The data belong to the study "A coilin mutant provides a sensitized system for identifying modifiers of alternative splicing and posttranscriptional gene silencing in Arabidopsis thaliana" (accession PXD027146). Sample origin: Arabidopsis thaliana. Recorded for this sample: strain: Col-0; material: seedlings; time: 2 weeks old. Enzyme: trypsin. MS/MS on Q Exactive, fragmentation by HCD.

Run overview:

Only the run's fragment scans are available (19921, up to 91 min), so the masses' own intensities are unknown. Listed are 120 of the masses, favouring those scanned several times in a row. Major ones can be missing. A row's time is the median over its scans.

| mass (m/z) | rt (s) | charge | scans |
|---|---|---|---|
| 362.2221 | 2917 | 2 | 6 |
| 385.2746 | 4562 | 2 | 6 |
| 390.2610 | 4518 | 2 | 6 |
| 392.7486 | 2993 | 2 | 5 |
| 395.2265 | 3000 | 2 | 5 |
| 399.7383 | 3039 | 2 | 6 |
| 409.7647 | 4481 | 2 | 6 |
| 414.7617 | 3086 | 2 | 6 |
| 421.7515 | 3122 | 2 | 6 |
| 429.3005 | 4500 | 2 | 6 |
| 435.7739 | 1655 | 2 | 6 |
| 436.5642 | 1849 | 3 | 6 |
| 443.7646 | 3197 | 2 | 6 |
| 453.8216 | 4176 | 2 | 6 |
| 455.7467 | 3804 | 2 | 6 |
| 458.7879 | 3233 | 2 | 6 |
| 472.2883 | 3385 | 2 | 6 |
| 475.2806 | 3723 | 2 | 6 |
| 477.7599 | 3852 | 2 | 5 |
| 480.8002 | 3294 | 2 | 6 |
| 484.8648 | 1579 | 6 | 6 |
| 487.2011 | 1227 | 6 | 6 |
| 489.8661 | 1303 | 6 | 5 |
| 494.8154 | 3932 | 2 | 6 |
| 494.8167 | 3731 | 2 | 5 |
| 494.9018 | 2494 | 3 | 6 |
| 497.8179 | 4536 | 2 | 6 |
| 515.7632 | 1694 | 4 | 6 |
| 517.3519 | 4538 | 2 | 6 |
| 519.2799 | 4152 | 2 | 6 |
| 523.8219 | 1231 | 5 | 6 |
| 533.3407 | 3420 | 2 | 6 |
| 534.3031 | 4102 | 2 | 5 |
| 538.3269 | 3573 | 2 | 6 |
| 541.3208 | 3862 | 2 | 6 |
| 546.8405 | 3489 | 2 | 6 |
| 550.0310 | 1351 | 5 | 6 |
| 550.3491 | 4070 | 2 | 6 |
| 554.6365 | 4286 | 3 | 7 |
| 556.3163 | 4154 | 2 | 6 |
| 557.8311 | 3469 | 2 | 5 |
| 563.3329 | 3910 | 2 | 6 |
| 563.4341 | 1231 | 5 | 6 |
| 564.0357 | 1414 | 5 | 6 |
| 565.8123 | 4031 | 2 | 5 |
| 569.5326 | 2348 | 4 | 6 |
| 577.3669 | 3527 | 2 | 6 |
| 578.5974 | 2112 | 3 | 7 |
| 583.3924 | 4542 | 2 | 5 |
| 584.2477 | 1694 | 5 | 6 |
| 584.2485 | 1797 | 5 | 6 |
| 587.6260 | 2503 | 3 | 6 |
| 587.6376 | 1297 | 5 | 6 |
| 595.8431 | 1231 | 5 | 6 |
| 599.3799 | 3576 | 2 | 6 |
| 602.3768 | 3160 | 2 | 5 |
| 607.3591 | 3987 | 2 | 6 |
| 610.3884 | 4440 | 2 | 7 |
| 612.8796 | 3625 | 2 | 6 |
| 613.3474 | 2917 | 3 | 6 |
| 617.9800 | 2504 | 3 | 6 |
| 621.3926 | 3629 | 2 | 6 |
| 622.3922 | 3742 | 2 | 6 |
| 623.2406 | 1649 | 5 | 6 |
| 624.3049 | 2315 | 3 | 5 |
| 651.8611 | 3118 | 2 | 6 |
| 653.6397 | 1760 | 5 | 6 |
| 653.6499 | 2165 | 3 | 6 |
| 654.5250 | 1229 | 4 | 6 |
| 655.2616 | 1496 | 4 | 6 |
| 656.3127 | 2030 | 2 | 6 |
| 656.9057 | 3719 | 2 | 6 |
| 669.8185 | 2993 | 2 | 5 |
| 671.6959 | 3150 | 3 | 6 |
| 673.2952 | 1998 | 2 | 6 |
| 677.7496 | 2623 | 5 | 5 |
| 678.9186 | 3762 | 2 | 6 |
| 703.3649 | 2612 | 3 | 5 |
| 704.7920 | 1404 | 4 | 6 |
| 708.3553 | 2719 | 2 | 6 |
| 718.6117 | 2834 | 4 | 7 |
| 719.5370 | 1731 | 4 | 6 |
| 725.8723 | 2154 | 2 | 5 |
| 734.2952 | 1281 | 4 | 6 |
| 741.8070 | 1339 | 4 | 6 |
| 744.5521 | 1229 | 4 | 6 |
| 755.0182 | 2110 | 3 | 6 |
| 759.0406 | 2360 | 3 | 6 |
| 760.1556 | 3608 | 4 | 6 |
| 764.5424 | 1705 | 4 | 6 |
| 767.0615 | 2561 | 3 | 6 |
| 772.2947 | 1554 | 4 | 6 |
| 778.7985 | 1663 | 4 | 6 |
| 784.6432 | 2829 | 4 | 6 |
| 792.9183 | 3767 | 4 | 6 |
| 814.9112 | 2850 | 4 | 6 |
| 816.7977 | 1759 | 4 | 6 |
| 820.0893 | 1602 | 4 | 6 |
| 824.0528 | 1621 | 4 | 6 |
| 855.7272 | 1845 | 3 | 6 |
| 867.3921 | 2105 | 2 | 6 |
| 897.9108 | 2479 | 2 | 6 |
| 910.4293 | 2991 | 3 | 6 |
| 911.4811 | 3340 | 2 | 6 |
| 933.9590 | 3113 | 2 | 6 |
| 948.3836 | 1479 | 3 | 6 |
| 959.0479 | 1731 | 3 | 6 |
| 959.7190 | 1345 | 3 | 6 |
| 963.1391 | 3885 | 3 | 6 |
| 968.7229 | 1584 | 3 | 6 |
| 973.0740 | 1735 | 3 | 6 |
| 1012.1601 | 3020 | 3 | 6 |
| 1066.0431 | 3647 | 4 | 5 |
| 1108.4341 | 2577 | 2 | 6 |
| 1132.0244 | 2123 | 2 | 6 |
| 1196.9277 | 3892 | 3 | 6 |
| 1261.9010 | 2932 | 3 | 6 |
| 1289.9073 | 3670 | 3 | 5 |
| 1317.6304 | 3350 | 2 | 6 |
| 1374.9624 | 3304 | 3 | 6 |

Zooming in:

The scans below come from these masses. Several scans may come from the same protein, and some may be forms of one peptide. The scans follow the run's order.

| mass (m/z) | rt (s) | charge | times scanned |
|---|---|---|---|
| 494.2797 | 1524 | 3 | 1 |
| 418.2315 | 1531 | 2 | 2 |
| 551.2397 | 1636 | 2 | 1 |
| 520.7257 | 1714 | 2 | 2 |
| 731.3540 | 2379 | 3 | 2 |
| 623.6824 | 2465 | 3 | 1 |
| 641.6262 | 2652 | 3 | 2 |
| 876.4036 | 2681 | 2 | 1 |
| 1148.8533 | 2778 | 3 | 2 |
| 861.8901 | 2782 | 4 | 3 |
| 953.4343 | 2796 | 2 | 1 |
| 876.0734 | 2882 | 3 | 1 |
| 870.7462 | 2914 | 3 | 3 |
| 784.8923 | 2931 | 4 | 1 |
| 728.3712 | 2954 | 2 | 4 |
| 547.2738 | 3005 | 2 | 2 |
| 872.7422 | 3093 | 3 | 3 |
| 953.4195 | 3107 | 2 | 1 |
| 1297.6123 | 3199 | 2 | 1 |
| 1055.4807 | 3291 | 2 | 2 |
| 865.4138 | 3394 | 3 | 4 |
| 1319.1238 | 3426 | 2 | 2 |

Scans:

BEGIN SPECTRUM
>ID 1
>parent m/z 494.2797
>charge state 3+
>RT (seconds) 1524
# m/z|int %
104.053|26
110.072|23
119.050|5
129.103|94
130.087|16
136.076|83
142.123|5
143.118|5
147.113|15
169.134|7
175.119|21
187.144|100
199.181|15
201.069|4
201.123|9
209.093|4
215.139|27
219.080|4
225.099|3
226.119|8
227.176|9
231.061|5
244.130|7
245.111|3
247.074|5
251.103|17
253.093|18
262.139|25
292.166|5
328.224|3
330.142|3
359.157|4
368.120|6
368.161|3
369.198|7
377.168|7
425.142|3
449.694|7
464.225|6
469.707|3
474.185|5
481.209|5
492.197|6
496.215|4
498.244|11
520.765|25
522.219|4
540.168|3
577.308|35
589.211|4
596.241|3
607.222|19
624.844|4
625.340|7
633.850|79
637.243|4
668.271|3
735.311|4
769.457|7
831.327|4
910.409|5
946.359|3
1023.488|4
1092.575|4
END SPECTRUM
Best match: TIILLTGRDEGHR (very high, 99%)
Protein: hypothetical protein (AT9943_LOCUS17021, A0A7G2F1H0)
Peaks accounted for:
110.072	imm. H
175.119	y1
187.144	a2
199.181	int II-CO
215.139	b2
227.176	int II
328.224	b3
369.198	y3
464.225	y8 2+
498.244	y4
520.765	y9 2+
577.308	y10 2+
596.241	y5-NH3
624.844	y11-H2O 2+
625.340	y11-NH3 2+
633.850	y11 2+
910.409	y8-NH3

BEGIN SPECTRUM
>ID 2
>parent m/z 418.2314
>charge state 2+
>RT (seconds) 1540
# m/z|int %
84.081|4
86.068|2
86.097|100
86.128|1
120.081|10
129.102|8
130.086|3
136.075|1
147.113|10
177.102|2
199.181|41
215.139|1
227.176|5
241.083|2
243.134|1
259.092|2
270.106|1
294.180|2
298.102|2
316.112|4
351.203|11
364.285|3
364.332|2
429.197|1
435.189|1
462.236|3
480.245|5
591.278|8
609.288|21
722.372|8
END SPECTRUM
Best match: LIEEGFK (very high, 99%)
Protein: hypothetical protein (AT9943_LOCUS17021, A0A7G2F1H0)
Peaks accounted for:
84.081	imm. K-NH3
86.097	imm. L/I
120.081	imm. F
129.102	y1-H2O
130.086	y1-NH3
147.113	y1
199.181	a2
215.139	int IE-CO
227.176	b2
241.083	int EE-H2O
243.134	int IE
259.092	int EE
294.180	y2
298.102	int EEG-H2O
316.112	int EEG
351.203	y3
429.197	int IEEG
462.236	y4-H2O
480.245	y4
591.278	y5-H2O
609.288	y5
722.372	y6

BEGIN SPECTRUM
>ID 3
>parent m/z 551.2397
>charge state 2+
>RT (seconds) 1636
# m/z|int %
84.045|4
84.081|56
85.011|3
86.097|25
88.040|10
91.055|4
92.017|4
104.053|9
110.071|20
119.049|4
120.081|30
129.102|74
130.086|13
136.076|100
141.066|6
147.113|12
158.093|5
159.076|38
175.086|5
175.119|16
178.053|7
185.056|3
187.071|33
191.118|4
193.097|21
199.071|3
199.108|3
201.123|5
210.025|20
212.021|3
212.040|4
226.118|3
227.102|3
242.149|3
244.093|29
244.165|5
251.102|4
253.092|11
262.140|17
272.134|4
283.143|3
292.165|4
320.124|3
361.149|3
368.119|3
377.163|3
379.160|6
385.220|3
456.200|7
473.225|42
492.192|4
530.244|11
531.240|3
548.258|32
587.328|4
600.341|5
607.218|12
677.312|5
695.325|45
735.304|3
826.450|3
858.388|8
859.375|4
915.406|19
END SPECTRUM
Best match: DAGYFGW[+15.9949]NR (moderate, 75%)
Protein: hypothetical protein (AT9943_LOCUS17021, A0A7G2F1H0), if the peptide is right
Peaks accounted for:
88.040	a1
120.081	imm. F
136.076	imm. Y
158.093	y1-NH3
159.076	a2
175.119	y1
187.071	b2
244.093	b3
272.134	y2-NH3
473.225	y3-H2O
530.244	y4-H2O
548.258	y4
695.325	y5
858.388	y6
915.406	y7

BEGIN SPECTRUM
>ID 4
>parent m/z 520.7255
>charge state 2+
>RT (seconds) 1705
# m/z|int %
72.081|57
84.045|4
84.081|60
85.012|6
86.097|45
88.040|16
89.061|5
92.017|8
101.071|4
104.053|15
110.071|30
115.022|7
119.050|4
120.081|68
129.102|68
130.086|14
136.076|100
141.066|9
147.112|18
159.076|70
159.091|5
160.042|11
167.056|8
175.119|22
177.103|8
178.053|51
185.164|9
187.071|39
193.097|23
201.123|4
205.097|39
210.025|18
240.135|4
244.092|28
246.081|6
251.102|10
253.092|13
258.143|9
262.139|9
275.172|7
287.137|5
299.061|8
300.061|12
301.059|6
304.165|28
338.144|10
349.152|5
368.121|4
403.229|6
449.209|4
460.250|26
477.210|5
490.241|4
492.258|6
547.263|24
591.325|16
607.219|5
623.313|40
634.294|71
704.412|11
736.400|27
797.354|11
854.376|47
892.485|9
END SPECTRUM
Best match: DAGYSGWER (very high, 99%)
Protein: hypothetical protein (AT9943_LOCUS17021, A0A7G2F1H0)
Peaks accounted for:
84.045	imm. E-H2O
88.040	a1
136.076	imm. Y
159.076	a2
159.091	imm. W
175.119	y1
187.071	b2
244.092	b3
287.137	y2-NH3
304.165	y2
490.241	y3
547.263	y4
634.294	y5
797.354	y6
854.376	y7
Likely co-fragmented peptide: FGVIYGGAQK [z=2] - y1 147.112, b2 205.097, y2 275.172, y4 403.229, y5 460.250, y6 623.313, y7 736.400, y9 892.485

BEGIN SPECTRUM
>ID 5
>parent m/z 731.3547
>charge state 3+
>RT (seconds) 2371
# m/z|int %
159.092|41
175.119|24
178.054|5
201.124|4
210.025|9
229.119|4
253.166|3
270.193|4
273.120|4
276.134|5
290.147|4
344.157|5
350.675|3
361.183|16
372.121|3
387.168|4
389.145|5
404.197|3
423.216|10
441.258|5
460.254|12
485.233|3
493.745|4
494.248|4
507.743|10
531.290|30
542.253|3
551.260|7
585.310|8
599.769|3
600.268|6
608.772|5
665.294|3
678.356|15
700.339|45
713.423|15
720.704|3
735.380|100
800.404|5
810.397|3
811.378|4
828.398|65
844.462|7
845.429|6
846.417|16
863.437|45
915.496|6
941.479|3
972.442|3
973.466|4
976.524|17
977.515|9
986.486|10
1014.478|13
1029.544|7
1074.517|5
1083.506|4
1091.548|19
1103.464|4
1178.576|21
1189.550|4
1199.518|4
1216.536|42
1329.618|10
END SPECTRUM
Best match: IRGNSGDQWSDLQGFAVADR (very high, 99%)
Protein: hypothetical protein (AT9943_LOCUS17021, A0A7G2F1H0)
Peaks accounted for:
159.092	imm. W
175.119	y1
201.124	int DL-CO
229.119	int DL
253.166	b2-NH3
270.193	b2
273.120	y2-NH3
276.134	int GFA
290.147	y2
344.157	y3-NH3
350.675	b7 2+
361.183	y3
389.145	int WSD
404.197	int QGFA
423.216	y8-H2O 2+
441.258	b4
460.254	y4
507.743	b9 2+
531.290	y5
542.253	b10-H2O 2+
551.260	b10 2+
585.310	b6
599.769	b11-H2O 2+
608.772	b11 2+
678.356	y6
700.339	b7
735.380	y7
800.404	a8
811.378	b8-NH3
828.398	b8
845.429	y8-H2O
846.417	y8-NH3
863.437	y8
976.524	y9
986.486	a9
1014.478	b9
1074.517	y10-NH3
1083.506	b10-H2O
1091.548	y10
1178.576	y11
1199.518	b11-NH3
1216.536	b11
1329.618	b12

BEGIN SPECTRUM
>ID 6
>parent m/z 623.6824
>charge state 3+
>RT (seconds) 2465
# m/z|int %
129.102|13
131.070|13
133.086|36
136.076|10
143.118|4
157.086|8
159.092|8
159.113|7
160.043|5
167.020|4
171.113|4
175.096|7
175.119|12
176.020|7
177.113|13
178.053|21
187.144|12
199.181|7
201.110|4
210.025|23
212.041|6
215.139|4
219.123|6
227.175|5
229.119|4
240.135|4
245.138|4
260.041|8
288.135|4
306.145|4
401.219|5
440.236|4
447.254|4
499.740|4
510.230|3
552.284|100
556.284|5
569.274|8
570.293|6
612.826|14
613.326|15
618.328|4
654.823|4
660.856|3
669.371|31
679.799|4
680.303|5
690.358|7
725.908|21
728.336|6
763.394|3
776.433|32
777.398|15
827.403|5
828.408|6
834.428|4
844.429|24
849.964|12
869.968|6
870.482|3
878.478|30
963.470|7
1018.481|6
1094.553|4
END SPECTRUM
Best match: LGFTIILLTGRDEHQR (very high, 99%)
Protein: hypothetical protein (AT9943_LOCUS17021, A0A7G2F1H0)
Peaks accounted for:
143.118	a2
171.113	b2
175.119	y1
288.135	int GFT-H2O
306.145	int GFT
401.219	b4-H2O
440.236	y3
499.740	y8 2+
556.284	y9 2+
569.274	y4
612.826	y10 2+
613.326	y10 2+ isotope
660.856	y11-NH3 2+
669.371	y11 2+
725.908	y12 2+
776.433	y13 2+
849.964	y14 2+
869.968	y15-NH3 2+
878.478	y15 2+

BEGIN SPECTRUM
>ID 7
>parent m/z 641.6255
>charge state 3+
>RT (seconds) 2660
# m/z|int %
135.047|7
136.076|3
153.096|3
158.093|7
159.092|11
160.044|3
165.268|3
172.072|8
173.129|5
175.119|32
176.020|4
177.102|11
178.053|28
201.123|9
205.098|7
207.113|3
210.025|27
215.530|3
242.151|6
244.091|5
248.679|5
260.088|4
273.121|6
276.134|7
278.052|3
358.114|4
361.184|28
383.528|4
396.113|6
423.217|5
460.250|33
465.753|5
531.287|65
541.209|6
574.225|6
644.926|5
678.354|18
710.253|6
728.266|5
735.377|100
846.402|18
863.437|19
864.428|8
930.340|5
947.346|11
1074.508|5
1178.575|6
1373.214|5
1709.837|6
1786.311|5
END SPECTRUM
Relative to scan 5, this peptide measures about 269.19 Da lighter. Recurring here: that scan's y1, y3, y4, y5, y6, y7, y8 and y11. Moved by the same mass: that scan's b4 to 172.072 (b2 here), b11 to 947.346 (b9 here).
Best match: GNSGDQWSDLQGFAVADR (very high, 99%)
Protein: hypothetical protein (AT9943_LOCUS17021, A0A7G2F1H0)
Peaks accounted for:
158.093	y1-NH3
159.092	imm. W
172.072	b2
175.119	y1
177.102	int GF-CO
205.098	int GF
242.151	int LQ
244.091	int DQ
260.088	int SGD
273.121	y2-NH3
276.134	int GFA
361.184	y3
423.217	y8-H2O 2+
460.250	y4
531.287	y5
678.354	y6
728.266	b7-NH3
735.377	y7
846.402	y8-NH3
863.437	y8
947.346	b9
1178.575	y11

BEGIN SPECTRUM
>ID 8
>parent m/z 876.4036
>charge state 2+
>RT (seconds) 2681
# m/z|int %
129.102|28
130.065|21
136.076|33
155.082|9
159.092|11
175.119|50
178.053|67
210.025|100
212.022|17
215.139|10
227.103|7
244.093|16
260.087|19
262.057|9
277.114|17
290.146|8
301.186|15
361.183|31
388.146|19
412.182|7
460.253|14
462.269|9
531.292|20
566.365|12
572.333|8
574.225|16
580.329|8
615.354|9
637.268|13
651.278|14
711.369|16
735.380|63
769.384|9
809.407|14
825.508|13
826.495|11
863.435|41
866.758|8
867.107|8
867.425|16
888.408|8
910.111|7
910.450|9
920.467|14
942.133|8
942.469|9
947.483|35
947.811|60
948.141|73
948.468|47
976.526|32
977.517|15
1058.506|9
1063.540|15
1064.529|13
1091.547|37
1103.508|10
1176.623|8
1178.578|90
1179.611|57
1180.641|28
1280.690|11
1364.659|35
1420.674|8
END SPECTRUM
Compared with scan 7, this peptide measures about 171.06 Da lighter. Recurring here: scan 7's y1, y3, y4, y5, y7, y8 and y11.
Best match: SGDQWSDLQGFAVADR (very high, 99%)
Protein: hypothetical protein (AT9943_LOCUS17021, A0A7G2F1H0)
Peaks accounted for:
159.092	imm. W
175.119	y1
260.087	b3
290.146	y2
361.183	y3
388.146	b4
460.253	y4
531.292	y5
574.225	b5
735.380	y7
863.435	y8
976.526	y9
1091.547	y10
1178.578	y11
1364.659	y12

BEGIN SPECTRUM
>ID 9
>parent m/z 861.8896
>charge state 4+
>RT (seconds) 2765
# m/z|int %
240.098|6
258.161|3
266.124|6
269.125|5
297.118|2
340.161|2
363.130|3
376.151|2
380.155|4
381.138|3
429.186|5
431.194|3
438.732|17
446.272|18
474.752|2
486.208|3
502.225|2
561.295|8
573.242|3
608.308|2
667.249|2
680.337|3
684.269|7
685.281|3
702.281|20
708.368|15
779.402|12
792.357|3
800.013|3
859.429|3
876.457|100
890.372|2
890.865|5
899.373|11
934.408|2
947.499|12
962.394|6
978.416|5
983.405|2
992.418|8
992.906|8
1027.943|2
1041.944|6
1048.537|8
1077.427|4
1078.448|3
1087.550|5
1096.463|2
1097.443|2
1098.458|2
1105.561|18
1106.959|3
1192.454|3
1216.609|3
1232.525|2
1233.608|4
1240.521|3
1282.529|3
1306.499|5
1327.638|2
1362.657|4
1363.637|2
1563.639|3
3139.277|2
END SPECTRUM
Best match: AHGYGSEPYDDNKFSEWVEQGTAPAFDASLR (very high, 99%)
Protein: hypothetical protein (AT9943_LOCUS17021, A0A7G2F1H0)
Peaks accounted for:
266.124	b3
376.151	int PYD
429.186	b4
431.194	int PAFD
438.732	y8 2+
446.272	y4
486.208	b5
561.295	y5
573.242	b6
608.308	y12-H2O 2+
684.269	b7-H2O
702.281	b7
708.368	y6
779.402	y7
859.429	y8-NH3
876.457	y8
890.372	b16-H2O 2+
890.865	b16-NH3 2+
899.373	b16 2+
934.408	a9
947.499	y9
962.394	b9
983.405	b17-H2O 2+
992.418	b17 2+
1041.944	b18 2+
1048.537	y10
1077.427	b10
1087.550	y11-H2O
1105.561	y11
1192.454	b11
1216.609	y12-NH3
1233.608	y12
1240.521	b22-H2O 2+
1306.499	b12
1362.657	y13
1363.637	y24-NH3 2+
1563.639	b14-H2O

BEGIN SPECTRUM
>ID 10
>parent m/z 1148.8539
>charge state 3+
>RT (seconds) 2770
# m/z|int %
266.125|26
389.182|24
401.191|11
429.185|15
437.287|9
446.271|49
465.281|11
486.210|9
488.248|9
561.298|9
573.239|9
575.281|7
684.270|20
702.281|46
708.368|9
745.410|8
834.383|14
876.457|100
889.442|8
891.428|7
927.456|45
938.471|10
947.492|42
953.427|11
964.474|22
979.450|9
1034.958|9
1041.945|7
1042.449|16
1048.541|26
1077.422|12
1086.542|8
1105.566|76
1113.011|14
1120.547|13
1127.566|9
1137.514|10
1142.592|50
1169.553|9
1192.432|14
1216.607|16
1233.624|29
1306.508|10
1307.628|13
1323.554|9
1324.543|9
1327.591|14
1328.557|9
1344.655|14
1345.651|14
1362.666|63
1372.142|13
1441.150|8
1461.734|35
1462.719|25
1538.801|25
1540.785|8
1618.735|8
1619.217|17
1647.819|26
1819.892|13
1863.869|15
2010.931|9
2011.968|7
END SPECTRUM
The same neutral mass as scan 9, at another charge and at about the same time. Shared peaks include scan 9's y5, y6, y8, y9, y10, y11, y12 and y13.
Best match: AHGYGSEPYDDNKFSEWVEQGTAPAFDASLR (very high, 99%)
Protein: hypothetical protein (AT9943_LOCUS17021, A0A7G2F1H0)
Peaks accounted for:
266.125	b3
401.191	a4
429.185	b4
446.271	y4
486.210	b5
561.298	y5
573.239	b6
684.270	b7-H2O
702.281	b7
708.368	y6
876.457	y8
947.492	y9
1041.945	b18 2+
1042.449	b18 2+ isotope
1048.541	y10
1077.422	b10
1105.566	y11
1216.607	y12-NH3
1233.624	y12
1306.508	b12
1344.655	y13-H2O
1345.651	y13-NH3
1362.666	y13
1372.142	y24 2+
1461.734	y14
1618.735	y29 2+
1647.819	y15
1863.869	y17
2010.931	y18

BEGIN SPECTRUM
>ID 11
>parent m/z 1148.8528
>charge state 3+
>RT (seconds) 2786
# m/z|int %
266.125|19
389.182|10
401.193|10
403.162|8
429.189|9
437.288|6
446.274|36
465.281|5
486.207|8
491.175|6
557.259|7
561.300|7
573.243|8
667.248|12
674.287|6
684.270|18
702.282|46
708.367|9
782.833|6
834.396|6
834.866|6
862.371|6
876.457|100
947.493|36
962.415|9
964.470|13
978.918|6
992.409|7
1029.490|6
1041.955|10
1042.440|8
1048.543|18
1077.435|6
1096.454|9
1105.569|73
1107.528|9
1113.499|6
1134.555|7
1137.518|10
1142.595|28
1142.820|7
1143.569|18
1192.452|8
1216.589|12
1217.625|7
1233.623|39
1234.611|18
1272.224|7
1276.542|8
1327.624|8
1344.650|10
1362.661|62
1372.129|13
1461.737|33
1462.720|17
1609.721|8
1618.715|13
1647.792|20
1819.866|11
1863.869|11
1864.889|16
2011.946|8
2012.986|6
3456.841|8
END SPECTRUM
The same precursor as scan 10 and at about the same time. The peaks in common include scan 10's y11, y12, y13, y14, y15, y17, y24 2+ and y29 2+.
Best match: AHGYGSEPYDDNKFSEWVEQGTAPAFDASLR (very high, 99%)
Protein: hypothetical protein (AT9943_LOCUS17021, A0A7G2F1H0)
Peaks accounted for:
266.125	b3
401.193	a4
403.162	int SEW
429.189	b4
446.274	y4
486.207	b5
491.175	int PYDD
561.300	y5
573.243	b6
674.287	a7
684.270	b7-H2O
702.282	b7
708.367	y6
782.833	b14-NH3 2+
876.457	y8
947.493	y9
962.415	b9
992.409	b17 2+
1041.955	b18 2+
1048.543	y10
1077.435	b10
1105.569	y11
1192.452	b11
1216.589	y12-NH3
1233.623	y12
1276.542	b23-NH3 2+
1344.650	y13-H2O
1362.661	y13
1372.129	y24 2+
1461.737	y14
1609.721	y29-H2O 2+
1618.715	y29 2+
1647.792	y15
1863.869	y17

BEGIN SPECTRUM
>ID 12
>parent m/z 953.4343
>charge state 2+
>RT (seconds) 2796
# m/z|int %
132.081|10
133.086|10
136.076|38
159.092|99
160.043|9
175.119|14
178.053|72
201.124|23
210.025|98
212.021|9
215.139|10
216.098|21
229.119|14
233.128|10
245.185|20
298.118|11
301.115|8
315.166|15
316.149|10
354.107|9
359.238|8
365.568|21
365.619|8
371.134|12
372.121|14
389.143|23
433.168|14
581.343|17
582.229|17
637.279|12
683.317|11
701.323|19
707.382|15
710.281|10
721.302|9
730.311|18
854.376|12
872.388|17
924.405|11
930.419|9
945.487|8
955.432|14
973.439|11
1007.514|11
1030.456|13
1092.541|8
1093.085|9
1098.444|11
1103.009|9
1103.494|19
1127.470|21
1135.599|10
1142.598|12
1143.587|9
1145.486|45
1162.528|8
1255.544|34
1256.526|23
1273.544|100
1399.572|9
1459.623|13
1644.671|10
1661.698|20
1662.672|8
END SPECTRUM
Best match: EGYTIHGNTGDQWSDLL (very high, 99%)
Protein: hypothetical protein (AT9943_LOCUS17021, A0A7G2F1H0)
Peaks accounted for:
136.076	imm. Y
159.092	imm. W
201.124	int DL-CO
215.139	int TI
216.098	int NT
229.119	int DL
245.185	y2
301.115	int GDQ
316.149	int SDL
371.134	int WSD-H2O
389.143	int WSD
433.168	b4-H2O
637.279	b12 2+
683.317	b6-H2O
701.323	b6
721.302	b13-H2O 2+
730.311	b13 2+
854.376	b8-H2O
872.388	b8
955.432	b9-H2O
973.439	b9
1030.456	b10
1127.470	b11-H2O
1145.486	b11
1255.544	b12-H2O
1256.526	b12-NH3
1273.544	b12
1459.623	b13
1644.671	b15-NH3
1661.698	b15

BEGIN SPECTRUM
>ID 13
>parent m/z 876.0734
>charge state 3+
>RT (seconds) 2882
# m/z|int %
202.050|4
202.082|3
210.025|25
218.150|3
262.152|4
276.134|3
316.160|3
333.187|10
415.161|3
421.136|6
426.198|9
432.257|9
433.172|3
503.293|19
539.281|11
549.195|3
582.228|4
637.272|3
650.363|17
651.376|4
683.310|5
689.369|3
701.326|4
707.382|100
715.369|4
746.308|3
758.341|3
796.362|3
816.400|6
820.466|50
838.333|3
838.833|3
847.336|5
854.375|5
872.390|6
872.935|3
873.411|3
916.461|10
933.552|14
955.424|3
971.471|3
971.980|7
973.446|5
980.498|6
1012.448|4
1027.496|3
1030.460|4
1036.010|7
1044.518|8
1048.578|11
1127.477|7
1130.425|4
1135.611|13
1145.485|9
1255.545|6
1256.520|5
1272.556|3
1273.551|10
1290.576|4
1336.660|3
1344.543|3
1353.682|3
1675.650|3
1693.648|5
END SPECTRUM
Against scan 12, this peptide measures about 720.34 Da heavier. Shared peaks include scan 12's b6, b8, b9, b10, b11, b12 and b12 2+.
Best match: EGYTIHGNTGDQW[+31.9898]SDLLGFAVASR (high, 90%)
Protein: hypothetical protein (AT9943_LOCUS17021, A0A7G2F1H0)
Peaks accounted for:
262.152	y2
276.134	int GFA
316.160	y3-NH3
333.187	y3
421.136	int W[+31.9898]SD
432.257	y4
433.172	b4-H2O
503.293	y5
549.195	int DQW[+31.9898]S
637.272	b12 2+
650.363	y6
683.310	b6-H2O
689.369	y7-H2O
701.326	b6
707.382	y7
746.308	b13 2+
758.341	b7
820.466	y8
838.333	b15-H2O 2+
838.833	b15-NH3 2+
847.336	b15 2+
854.375	b8-H2O
872.390	b8
933.552	y9
955.424	b9-H2O
973.446	b9
1012.448	b10-H2O
1030.460	b10
1048.578	y10
1127.477	b11-H2O
1135.611	y11
1145.485	b11
1255.545	b12-H2O
1256.520	b12-NH3
1273.551	b12
1336.660	y12-NH3
1353.682	y12
1675.650	b15-H2O

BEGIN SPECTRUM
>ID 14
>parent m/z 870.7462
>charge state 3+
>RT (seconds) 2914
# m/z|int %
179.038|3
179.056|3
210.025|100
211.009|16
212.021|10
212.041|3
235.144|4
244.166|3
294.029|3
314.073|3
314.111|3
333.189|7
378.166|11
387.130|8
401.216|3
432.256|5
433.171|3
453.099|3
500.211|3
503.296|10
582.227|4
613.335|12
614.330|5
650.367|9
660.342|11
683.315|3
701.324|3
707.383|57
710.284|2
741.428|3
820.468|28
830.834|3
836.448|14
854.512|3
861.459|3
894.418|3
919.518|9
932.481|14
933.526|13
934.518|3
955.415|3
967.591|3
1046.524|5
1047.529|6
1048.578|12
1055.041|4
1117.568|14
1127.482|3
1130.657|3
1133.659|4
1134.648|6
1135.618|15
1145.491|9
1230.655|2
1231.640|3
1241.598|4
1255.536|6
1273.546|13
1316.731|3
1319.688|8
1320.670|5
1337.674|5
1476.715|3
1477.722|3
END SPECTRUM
Best match: EGYTIHGNTGDQW[+15.9949]SDLLGFAVASR (low, 40%)
Protein: hypothetical protein (AT9943_LOCUS17021, A0A7G2F1H0), if the peptide is right
Peaks accounted for:
333.189	y3
432.256	y4
433.171	b4-H2O
503.296	y5
650.367	y6
660.342	y12-H2O 2+
683.315	b6-H2O
701.324	b6
707.383	y7
820.468	y8
830.834	b15-NH3 2+
955.415	b9-H2O
1048.578	y10
1127.482	b11-H2O
1135.618	y11
1145.491	b11
1255.536	b12-H2O
1273.546	b12
1319.688	y12-H2O
1320.670	y12-NH3
1337.674	y12

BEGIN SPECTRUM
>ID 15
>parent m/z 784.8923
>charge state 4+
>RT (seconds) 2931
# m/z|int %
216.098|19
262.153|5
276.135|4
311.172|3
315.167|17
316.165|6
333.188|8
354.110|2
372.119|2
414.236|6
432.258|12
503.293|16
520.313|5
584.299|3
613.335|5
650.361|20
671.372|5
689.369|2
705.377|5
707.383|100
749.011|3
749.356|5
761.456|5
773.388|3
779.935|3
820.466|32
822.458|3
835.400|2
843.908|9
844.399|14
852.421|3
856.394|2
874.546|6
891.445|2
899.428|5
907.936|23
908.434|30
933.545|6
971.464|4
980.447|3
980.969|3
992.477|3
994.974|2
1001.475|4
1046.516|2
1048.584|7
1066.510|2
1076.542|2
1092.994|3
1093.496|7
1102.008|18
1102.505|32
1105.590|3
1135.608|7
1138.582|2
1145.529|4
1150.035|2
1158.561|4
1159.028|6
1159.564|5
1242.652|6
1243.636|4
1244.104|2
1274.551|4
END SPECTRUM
Best match: SQVVKEGYTIHGNTGDQWSDLLGFAVASR isolated at M+1 (moderate, 75%) or SQVVKEGYTIHGN[+0.9840]TGDQWSDLLGFAVASR (very low, 10%)
Deamidation and a 13C precursor both add about 1 Da.
Protein: hypothetical protein (AT9943_LOCUS17021, A0A7G2F1H0)
Peaks accounted for, assuming the first:
216.098	b2
262.153	y2
276.135	int GFA
315.167	b3
316.165	y3-NH3
333.188	y3
414.236	b4
432.258	y4
503.293	y5
650.361	y6
671.372	b6
689.369	y7-H2O
707.383	y7
820.466	y8
835.400	b16-NH3 2+
843.908	b16 2+
899.428	b17-NH3 2+
907.936	b17 2+
908.434	b17 2+ isotope
933.545	y9
1048.584	y10
1092.994	b20-H2O 2+
1093.496	b20-NH3 2+
1102.008	b20 2+
1102.505	b20 2+ isotope
1105.590	b10
1135.608	y11
1150.035	b21-NH3 2+
1158.561	b21 2+
1242.652	b11

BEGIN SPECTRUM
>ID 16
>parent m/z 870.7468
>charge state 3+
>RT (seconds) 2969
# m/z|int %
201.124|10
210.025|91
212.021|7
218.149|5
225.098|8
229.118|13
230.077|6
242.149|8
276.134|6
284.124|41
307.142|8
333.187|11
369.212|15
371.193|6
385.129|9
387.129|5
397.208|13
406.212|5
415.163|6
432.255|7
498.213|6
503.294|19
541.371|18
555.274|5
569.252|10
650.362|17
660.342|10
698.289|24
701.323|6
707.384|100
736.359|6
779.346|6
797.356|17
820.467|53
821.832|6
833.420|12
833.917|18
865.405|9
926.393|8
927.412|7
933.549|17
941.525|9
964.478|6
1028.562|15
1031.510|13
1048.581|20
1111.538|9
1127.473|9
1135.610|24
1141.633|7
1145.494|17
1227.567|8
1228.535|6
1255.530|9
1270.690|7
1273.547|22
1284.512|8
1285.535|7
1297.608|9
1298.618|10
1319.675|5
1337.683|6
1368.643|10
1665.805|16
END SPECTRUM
Compared with scan 13, this peptide measures about 15.98 Da lighter. Shared peaks include scan 13's y4, y5, y6, y7, y8, y9, y10 and y11. Shifted by that mass: that scan's y12 to 1337.683.
Best match: EGYTIHGNTGDQW[+15.9949]SDLLGFAVASR (high, 90%)
Protein: hypothetical protein (AT9943_LOCUS17021, A0A7G2F1H0)
Peaks accounted for:
242.149	int AVA
276.134	int GFA
333.187	y3
432.255	y4
503.294	y5
650.362	y6
660.342	y12-H2O 2+
701.323	b6
707.384	y7
820.467	y8
933.549	y9
1048.581	y10
1127.473	b11-H2O
1135.610	y11
1145.494	b11
1255.530	b12-H2O
1273.547	b12
1319.675	y12-H2O
1337.683	y12

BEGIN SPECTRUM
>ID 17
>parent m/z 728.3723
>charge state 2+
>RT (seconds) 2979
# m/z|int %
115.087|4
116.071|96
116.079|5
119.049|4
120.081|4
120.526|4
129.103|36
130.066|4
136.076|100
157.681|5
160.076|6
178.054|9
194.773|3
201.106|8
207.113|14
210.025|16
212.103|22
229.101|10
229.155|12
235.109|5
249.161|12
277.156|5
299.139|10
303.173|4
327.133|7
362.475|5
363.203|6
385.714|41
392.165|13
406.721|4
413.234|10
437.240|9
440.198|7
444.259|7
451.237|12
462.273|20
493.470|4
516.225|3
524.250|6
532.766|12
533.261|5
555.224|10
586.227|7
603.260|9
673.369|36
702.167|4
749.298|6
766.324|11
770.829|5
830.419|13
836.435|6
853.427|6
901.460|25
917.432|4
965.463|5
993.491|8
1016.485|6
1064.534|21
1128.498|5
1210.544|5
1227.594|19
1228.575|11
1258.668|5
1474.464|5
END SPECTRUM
Best match: SFKVPNPMYYIP (very high, 99%)
Protein: hypothetical protein (AT9943_LOCUS17021, A0A7G2F1H0)
Peaks accounted for:
116.071	y1
120.081	imm. F
136.076	imm. Y
201.106	int PM-CO
207.113	a2
212.103	int PN
229.101	int PM
229.155	y2
235.109	b2
249.161	int YI-CO
277.156	int YI
299.139	int YY-CO
327.133	int YY
363.203	b3
385.714	b7 2+
392.165	int PMY
440.198	int PNPM
444.259	b4-H2O
451.237	b8 2+
462.273	b4
524.250	b9-NH3 2+
532.766	b9 2+
603.260	int PNPMY
673.369	b6
766.324	int PNPMYY
901.460	b8
1064.534	b9
1210.544	b10-NH3
1227.594	b10

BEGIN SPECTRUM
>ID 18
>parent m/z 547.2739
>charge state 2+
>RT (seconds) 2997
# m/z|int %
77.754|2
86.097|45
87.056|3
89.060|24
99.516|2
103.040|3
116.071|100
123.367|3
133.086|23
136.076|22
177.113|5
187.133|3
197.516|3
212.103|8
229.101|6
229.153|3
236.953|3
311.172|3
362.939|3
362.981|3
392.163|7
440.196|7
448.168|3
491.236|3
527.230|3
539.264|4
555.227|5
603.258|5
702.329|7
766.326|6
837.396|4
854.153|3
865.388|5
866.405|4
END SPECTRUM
Compared with scan 17, the neutral mass is about 362.20 Da lighter. Shared peaks include that scan's y1 and y2. Shifted by that mass: scan 17's b6 to 311.172 (b3 here), b8 to 539.264 (b5 here), b9 to 702.329 (b6 here), b10 to 865.388 (b7 here).
Best match: VPNPMYYIP (very high, 98%)
Protein: hypothetical protein (AT9943_LOCUS17021, A0A7G2F1H0)
Peaks accounted for:
86.097	imm. L/I
87.056	imm. N
116.071	y1
136.076	imm. Y
212.103	int PN
229.101	int PM
229.153	y2
311.172	b3
392.163	int PMY
440.196	int PNPM
539.264	b5
555.227	int PMYY
603.258	int PNPMY
702.329	b6
766.326	int PNPMYY
837.396	a7
865.388	b7

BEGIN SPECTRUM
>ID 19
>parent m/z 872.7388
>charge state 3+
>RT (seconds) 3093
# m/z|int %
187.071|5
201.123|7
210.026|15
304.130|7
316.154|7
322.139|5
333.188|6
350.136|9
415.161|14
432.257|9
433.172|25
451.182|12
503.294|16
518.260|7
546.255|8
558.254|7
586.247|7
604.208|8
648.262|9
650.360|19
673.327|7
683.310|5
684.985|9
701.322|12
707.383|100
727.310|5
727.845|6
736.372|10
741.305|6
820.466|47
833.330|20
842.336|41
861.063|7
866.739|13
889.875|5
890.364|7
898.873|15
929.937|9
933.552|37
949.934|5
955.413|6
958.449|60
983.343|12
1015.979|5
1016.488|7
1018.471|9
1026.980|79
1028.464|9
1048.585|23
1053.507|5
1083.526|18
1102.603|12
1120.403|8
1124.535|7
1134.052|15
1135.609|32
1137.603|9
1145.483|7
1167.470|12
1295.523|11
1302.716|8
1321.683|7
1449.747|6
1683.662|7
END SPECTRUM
Compared with scan 16, this peptide measures about 5.98 Da heavier. The peaks in common include that scan's y4, y5, y6, y7, y8, y9, y10 and y11.
Best match: EGYTIHGNTGDQWSDLLGFAVASR plus a sodium ion in place of a proton (+21.982 Da), site not determined (high, 90%)
Protein: hypothetical protein (AT9943_LOCUS17021, A0A7G2F1H0)
Peaks accounted for:
187.071	b2
322.139	a3
333.188	y3
350.136	b3
432.257	y4
433.172	b4-H2O
451.182	b4
503.294	y5
546.255	b5-H2O
648.262	b12 2+
650.360	y6
673.327	a6
683.310	b6-H2O
701.322	b6
707.383	y7
741.305	b13 2+
820.466	y8
833.330	b15-H2O 2+
842.336	b15 2+
866.739	parent-H2O 3+
889.875	b16-H2O 2+
890.364	b16-NH3 2+
898.873	b16 2+
929.937	y17 2+
933.552	y9
949.934	y18-NH3 2+
955.413	b17 2+
958.449	y18 2+
1018.471	y19-NH3 2+
1026.980	y19 2+
1048.585	y10
1083.526	y20 2+
1134.052	y21 2+
1135.609	y11
1167.470	b11
1295.523	b12
1321.683	y12
1449.747	y13
1683.662	b15

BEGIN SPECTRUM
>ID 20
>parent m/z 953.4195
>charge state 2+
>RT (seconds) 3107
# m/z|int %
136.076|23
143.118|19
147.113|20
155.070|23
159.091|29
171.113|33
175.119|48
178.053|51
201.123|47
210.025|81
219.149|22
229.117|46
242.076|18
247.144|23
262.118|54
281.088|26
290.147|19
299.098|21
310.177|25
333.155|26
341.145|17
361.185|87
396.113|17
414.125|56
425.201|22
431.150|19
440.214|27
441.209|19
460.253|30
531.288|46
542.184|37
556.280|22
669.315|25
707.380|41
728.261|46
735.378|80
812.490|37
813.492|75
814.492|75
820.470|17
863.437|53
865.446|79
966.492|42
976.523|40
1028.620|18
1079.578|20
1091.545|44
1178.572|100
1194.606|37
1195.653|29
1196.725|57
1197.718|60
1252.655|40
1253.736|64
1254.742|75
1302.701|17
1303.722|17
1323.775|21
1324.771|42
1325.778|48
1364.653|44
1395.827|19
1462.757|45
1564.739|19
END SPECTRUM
Compared with scan 7, this peptide measures about 17.03 Da lighter. The peaks in common include that scan's y1, y3, y4, y5, y7, y8 and y11.
Best match: GN[-17.0265]SGDQWSDLQGFAVADR (moderate, 70%)
Protein: hypothetical protein (AT9943_LOCUS17021, A0A7G2F1H0), if the peptide is right
Peaks accounted for:
159.091	imm. W
175.119	y1
242.076	b3
281.088	b4-H2O
290.147	y2
299.098	b4
333.155	int QGF
361.185	y3
396.113	b5-H2O
414.125	b5
460.253	y4
531.288	y5
542.184	b6
728.261	b7
735.378	y7
863.437	y8
976.523	y9
1091.545	y10
1178.572	y11
1364.653	y12

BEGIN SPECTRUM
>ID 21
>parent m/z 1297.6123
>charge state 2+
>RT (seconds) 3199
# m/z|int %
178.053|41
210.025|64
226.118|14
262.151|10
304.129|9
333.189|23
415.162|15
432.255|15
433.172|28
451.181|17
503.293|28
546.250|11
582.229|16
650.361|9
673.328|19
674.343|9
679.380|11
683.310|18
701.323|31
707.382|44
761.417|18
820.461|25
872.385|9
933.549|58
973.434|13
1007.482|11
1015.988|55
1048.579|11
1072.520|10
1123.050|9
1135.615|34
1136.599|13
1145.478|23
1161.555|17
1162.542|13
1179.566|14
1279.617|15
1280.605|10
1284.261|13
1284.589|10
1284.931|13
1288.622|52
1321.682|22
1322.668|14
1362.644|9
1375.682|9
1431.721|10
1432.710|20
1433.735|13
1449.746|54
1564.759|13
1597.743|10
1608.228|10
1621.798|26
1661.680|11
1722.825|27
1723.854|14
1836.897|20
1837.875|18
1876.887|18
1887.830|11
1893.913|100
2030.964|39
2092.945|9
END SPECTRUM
Against scan 16, the neutral mass is about 16.01 Da lighter. Shared peaks include scan 16's y4, y5, y6, y7, y8, y9, y10 and y11. Shifted by that mass: that scan's y12 to 1321.682.
Best match: EGYTIHGNTGDQWSDLLGFAVASR (very high, 99%)
Protein: hypothetical protein (AT9943_LOCUS17021, A0A7G2F1H0)
Peaks accounted for:
262.151	y2
333.189	y3
432.255	y4
433.172	b4-H2O
451.181	b4
503.293	y5
546.250	b5-H2O
650.361	y6
673.328	a6
683.310	b6-H2O
701.323	b6
707.382	y7
820.461	y8
872.385	b8
933.549	y9
973.434	b9
1007.482	y19-NH3 2+
1015.988	y19 2+
1048.579	y10
1072.520	y20 2+
1123.050	y21 2+
1135.615	y11
1145.478	b11
1288.622	parent-H2O 2+
1321.682	y12
1431.721	y13-H2O
1432.710	y13-NH3
1449.746	y13
1564.759	y14
1621.798	y15
1661.680	b15
1722.825	y16
1836.897	y17
1876.887	y18-NH3
1887.830	b17
1893.913	y18
2030.964	y19

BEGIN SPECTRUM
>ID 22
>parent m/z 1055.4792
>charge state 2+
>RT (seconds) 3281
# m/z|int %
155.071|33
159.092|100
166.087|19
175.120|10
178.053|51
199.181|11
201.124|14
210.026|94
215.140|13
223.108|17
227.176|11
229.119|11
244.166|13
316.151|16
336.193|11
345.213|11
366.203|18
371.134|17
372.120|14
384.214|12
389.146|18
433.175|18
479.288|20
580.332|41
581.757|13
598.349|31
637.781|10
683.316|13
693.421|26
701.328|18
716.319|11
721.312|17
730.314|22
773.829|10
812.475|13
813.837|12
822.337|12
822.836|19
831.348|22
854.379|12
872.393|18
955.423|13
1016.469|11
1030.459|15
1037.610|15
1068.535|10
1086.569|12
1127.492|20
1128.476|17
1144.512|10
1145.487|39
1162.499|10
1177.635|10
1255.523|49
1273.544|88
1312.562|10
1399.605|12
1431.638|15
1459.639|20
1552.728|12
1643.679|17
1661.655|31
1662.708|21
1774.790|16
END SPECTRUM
Relative to scan 12, this peptide measures about 204.09 Da heavier. Recurring here: that scan's b6, b8, b10, b11, b12, b13 and b13 2+.
Best match: EGYTIHGNTGDQWSDLLGF (very high, 99%)
Protein: hypothetical protein (AT9943_LOCUS17021, A0A7G2F1H0)
Peaks accounted for:
159.092	imm. W
166.087	y1
199.181	int LL-CO
201.124	int DL-CO
215.140	int TI
223.108	y2
227.176	int LL
229.119	int DL
316.151	int SDL
336.193	y3
371.134	int WSD-H2O
389.146	int WSD
433.175	b4-H2O
683.316	b6-H2O
701.328	b6
721.312	b13-H2O 2+
730.314	b13 2+
773.829	b14 2+
822.337	b15-H2O 2+
822.836	b15-NH3 2+
831.348	b15 2+
854.379	b8-H2O
872.393	b8
955.423	b9-H2O
1030.459	b10
1127.492	b11-H2O
1128.476	b11-NH3
1145.487	b11
1255.523	b12-H2O
1273.544	b12
1431.638	a13
1459.639	b13
1643.679	b15-H2O
1774.790	b16

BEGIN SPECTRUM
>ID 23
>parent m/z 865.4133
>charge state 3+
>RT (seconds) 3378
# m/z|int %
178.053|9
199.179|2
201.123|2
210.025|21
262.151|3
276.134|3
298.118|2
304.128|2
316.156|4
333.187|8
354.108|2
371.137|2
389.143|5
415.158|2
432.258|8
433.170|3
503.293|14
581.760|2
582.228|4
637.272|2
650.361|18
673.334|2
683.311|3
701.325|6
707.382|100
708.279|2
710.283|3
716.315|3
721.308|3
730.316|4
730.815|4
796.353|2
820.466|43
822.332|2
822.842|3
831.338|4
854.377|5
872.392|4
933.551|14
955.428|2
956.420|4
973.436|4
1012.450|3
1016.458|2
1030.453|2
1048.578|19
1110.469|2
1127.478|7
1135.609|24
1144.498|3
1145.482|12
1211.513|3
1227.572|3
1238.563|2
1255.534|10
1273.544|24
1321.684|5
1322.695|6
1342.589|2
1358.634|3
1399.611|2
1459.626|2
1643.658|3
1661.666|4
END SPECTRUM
The same neutral mass as scan 21, at another charge, but 3 min later. The peaks in common include that scan's y5, y6, y7, y8, y9, y10, y11 and y12.
Best match: EGYTIHGNTGDQWSDLLGFAVASR (very high, 99%)
Protein: hypothetical protein (AT9943_LOCUS17021, A0A7G2F1H0)
Peaks accounted for:
262.151	y2
276.134	int GFA
333.187	y3
371.137	int WSD-H2O
389.143	int WSD
432.258	y4
433.170	b4-H2O
503.293	y5
637.272	b12 2+
650.361	y6
673.334	a6
683.311	b6-H2O
701.325	b6
707.382	y7
721.308	b13-H2O 2+
730.316	b13 2+
730.815	b13 2+ isotope
820.466	y8
822.332	b15-H2O 2+
831.338	b15 2+
854.377	b8-H2O
872.392	b8
933.551	y9
955.428	b9-H2O
973.436	b9
1012.450	b10-H2O
1030.453	b10
1048.578	y10
1127.478	b11-H2O
1135.609	y11
1145.482	b11
1255.534	b12-H2O
1273.544	b12
1321.684	y12
1322.695	y12 isotope
1459.626	b13
1643.658	b15-H2O
1661.666	b15

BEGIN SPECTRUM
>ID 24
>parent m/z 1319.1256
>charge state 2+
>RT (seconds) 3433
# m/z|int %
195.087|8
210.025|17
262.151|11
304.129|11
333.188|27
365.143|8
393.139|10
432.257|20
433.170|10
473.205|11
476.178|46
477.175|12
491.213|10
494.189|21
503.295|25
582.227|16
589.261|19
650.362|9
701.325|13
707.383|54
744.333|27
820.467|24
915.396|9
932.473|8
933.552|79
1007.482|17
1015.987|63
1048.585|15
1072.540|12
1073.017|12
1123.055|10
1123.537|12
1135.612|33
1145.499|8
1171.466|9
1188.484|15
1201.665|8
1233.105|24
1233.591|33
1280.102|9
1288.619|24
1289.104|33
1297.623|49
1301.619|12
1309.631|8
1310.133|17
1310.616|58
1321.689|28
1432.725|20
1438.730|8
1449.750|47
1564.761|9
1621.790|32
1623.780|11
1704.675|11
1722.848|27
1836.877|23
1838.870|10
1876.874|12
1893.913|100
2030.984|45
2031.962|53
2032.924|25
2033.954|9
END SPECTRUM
Relative to scan 23, this peptide measures about 43.02 Da heavier. Shared peaks include that scan's y5, y6, y7, y8, y9, y10, y11 and y12. Moved by the same mass: scan 23's b6 to 744.333, b8 to 915.396, b11 to 1188.484, b15 to 1704.675.
Best match: [+43.0058]-EGYTIHGNTGDQWSDLLGFAVASR (high, 90%)
Protein: hypothetical protein (AT9943_LOCUS17021, A0A7G2F1H0)
Peaks accounted for:
195.087	int HG
262.151	y2
333.188	y3
365.143	a3
393.139	b3
432.257	y4
476.178	b4-H2O
494.189	b4
503.295	y5
589.261	b5-H2O
650.362	y6
707.383	y7
744.333	b6
820.467	y8
915.396	b8
933.552	y9
1007.482	y19-NH3 2+
1015.987	y19 2+
1048.585	y10
1072.540	y20 2+
1123.055	y21 2+
1135.612	y11
1171.466	b11-NH3
1188.484	b11
1233.105	y23 2+
1310.616	parent-NH3 2+
1321.689	y12
1432.725	y13-NH3
1449.750	y13
1564.761	y14
1621.790	y15
1704.675	b15
1722.848	y16
1836.877	y17
1876.874	y18-NH3
1893.913	y18
2030.984	y19

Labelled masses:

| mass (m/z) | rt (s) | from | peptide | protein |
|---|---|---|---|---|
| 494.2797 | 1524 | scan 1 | TIILLTGRDEGHR | hypothetical protein (A0A7G2F1H0) |
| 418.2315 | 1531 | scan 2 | LIEEGFK | hypothetical protein (A0A7G2F1H0) |
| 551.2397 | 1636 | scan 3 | DAGYFGW[+15.9949]NR (uncertain) | hypothetical protein (A0A7G2F1H0), if the peptide is right |
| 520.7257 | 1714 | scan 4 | DAGYSGWER | hypothetical protein (A0A7G2F1H0) |
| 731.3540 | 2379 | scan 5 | IRGNSGDQWSDLQGFAVADR | hypothetical protein (A0A7G2F1H0) |
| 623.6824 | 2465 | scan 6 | LGFTIILLTGRDEHQR | hypothetical protein (A0A7G2F1H0) |
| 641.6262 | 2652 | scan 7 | GNSGDQWSDLQGFAVADR | hypothetical protein (A0A7G2F1H0) |
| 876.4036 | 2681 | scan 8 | SGDQWSDLQGFAVADR | hypothetical protein (A0A7G2F1H0) |
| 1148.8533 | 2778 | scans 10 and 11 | AHGYGSEPYDDNKFSEWVEQGTAPAFDASLR | hypothetical protein (A0A7G2F1H0) |
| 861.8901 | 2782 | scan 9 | AHGYGSEPYDDNKFSEWVEQGTAPAFDASLR | hypothetical protein (A0A7G2F1H0) |
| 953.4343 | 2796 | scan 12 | EGYTIHGNTGDQWSDLL | hypothetical protein (A0A7G2F1H0) |
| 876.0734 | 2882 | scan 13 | EGYTIHGNTGDQW[+31.9898]SDLLGFAVASR | hypothetical protein (A0A7G2F1H0) |
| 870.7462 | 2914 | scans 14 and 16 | EGYTIHGNTGDQW[+15.9949]SDLLGFAVASR | hypothetical protein (A0A7G2F1H0) |
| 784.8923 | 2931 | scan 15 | SQVVKEGYTIHGNTGDQWSDLLGFAVASR isolated at M+1 (uncertain) | hypothetical protein (A0A7G2F1H0) |
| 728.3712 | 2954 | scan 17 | SFKVPNPMYYIP | hypothetical protein (A0A7G2F1H0) |
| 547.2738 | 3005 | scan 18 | VPNPMYYIP | hypothetical protein (A0A7G2F1H0) |
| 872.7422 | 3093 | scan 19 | EGYTIHGNTGDQWSDLLGFAVASR + a sodium ion in place of a proton (+21.982 Da) (site open) | hypothetical protein (A0A7G2F1H0) |
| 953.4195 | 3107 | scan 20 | GN[-17.0265]SGDQWSDLQGFAVADR (uncertain) | hypothetical protein (A0A7G2F1H0), if the peptide is right |
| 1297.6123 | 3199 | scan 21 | EGYTIHGNTGDQWSDLLGFAVASR | hypothetical protein (A0A7G2F1H0) |
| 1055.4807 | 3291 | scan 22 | EGYTIHGNTGDQWSDLLGF | hypothetical protein (A0A7G2F1H0) |
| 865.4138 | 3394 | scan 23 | EGYTIHGNTGDQWSDLLGFAVASR | hypothetical protein (A0A7G2F1H0) |
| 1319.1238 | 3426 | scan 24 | [+43.0058]-EGYTIHGNTGDQWSDLLGFAVASR | hypothetical protein (A0A7G2F1H0) |

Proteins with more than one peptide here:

- Scans 1, 2, 4, 5, 6, 7, 8, 9, 10, 11, 12, 13, 15, 16, 17, 18, 19, 21, 22, 23 and 24: 14 peptides of hypothetical protein (AT9943_LOCUS17021, A0A7G2F1H0). These scans cover residues 165-177, 216-244, 369-399, 407-422, 431-439 and 463-501 of its 501 residues. Scans 3, 14 and 20 may belong here too.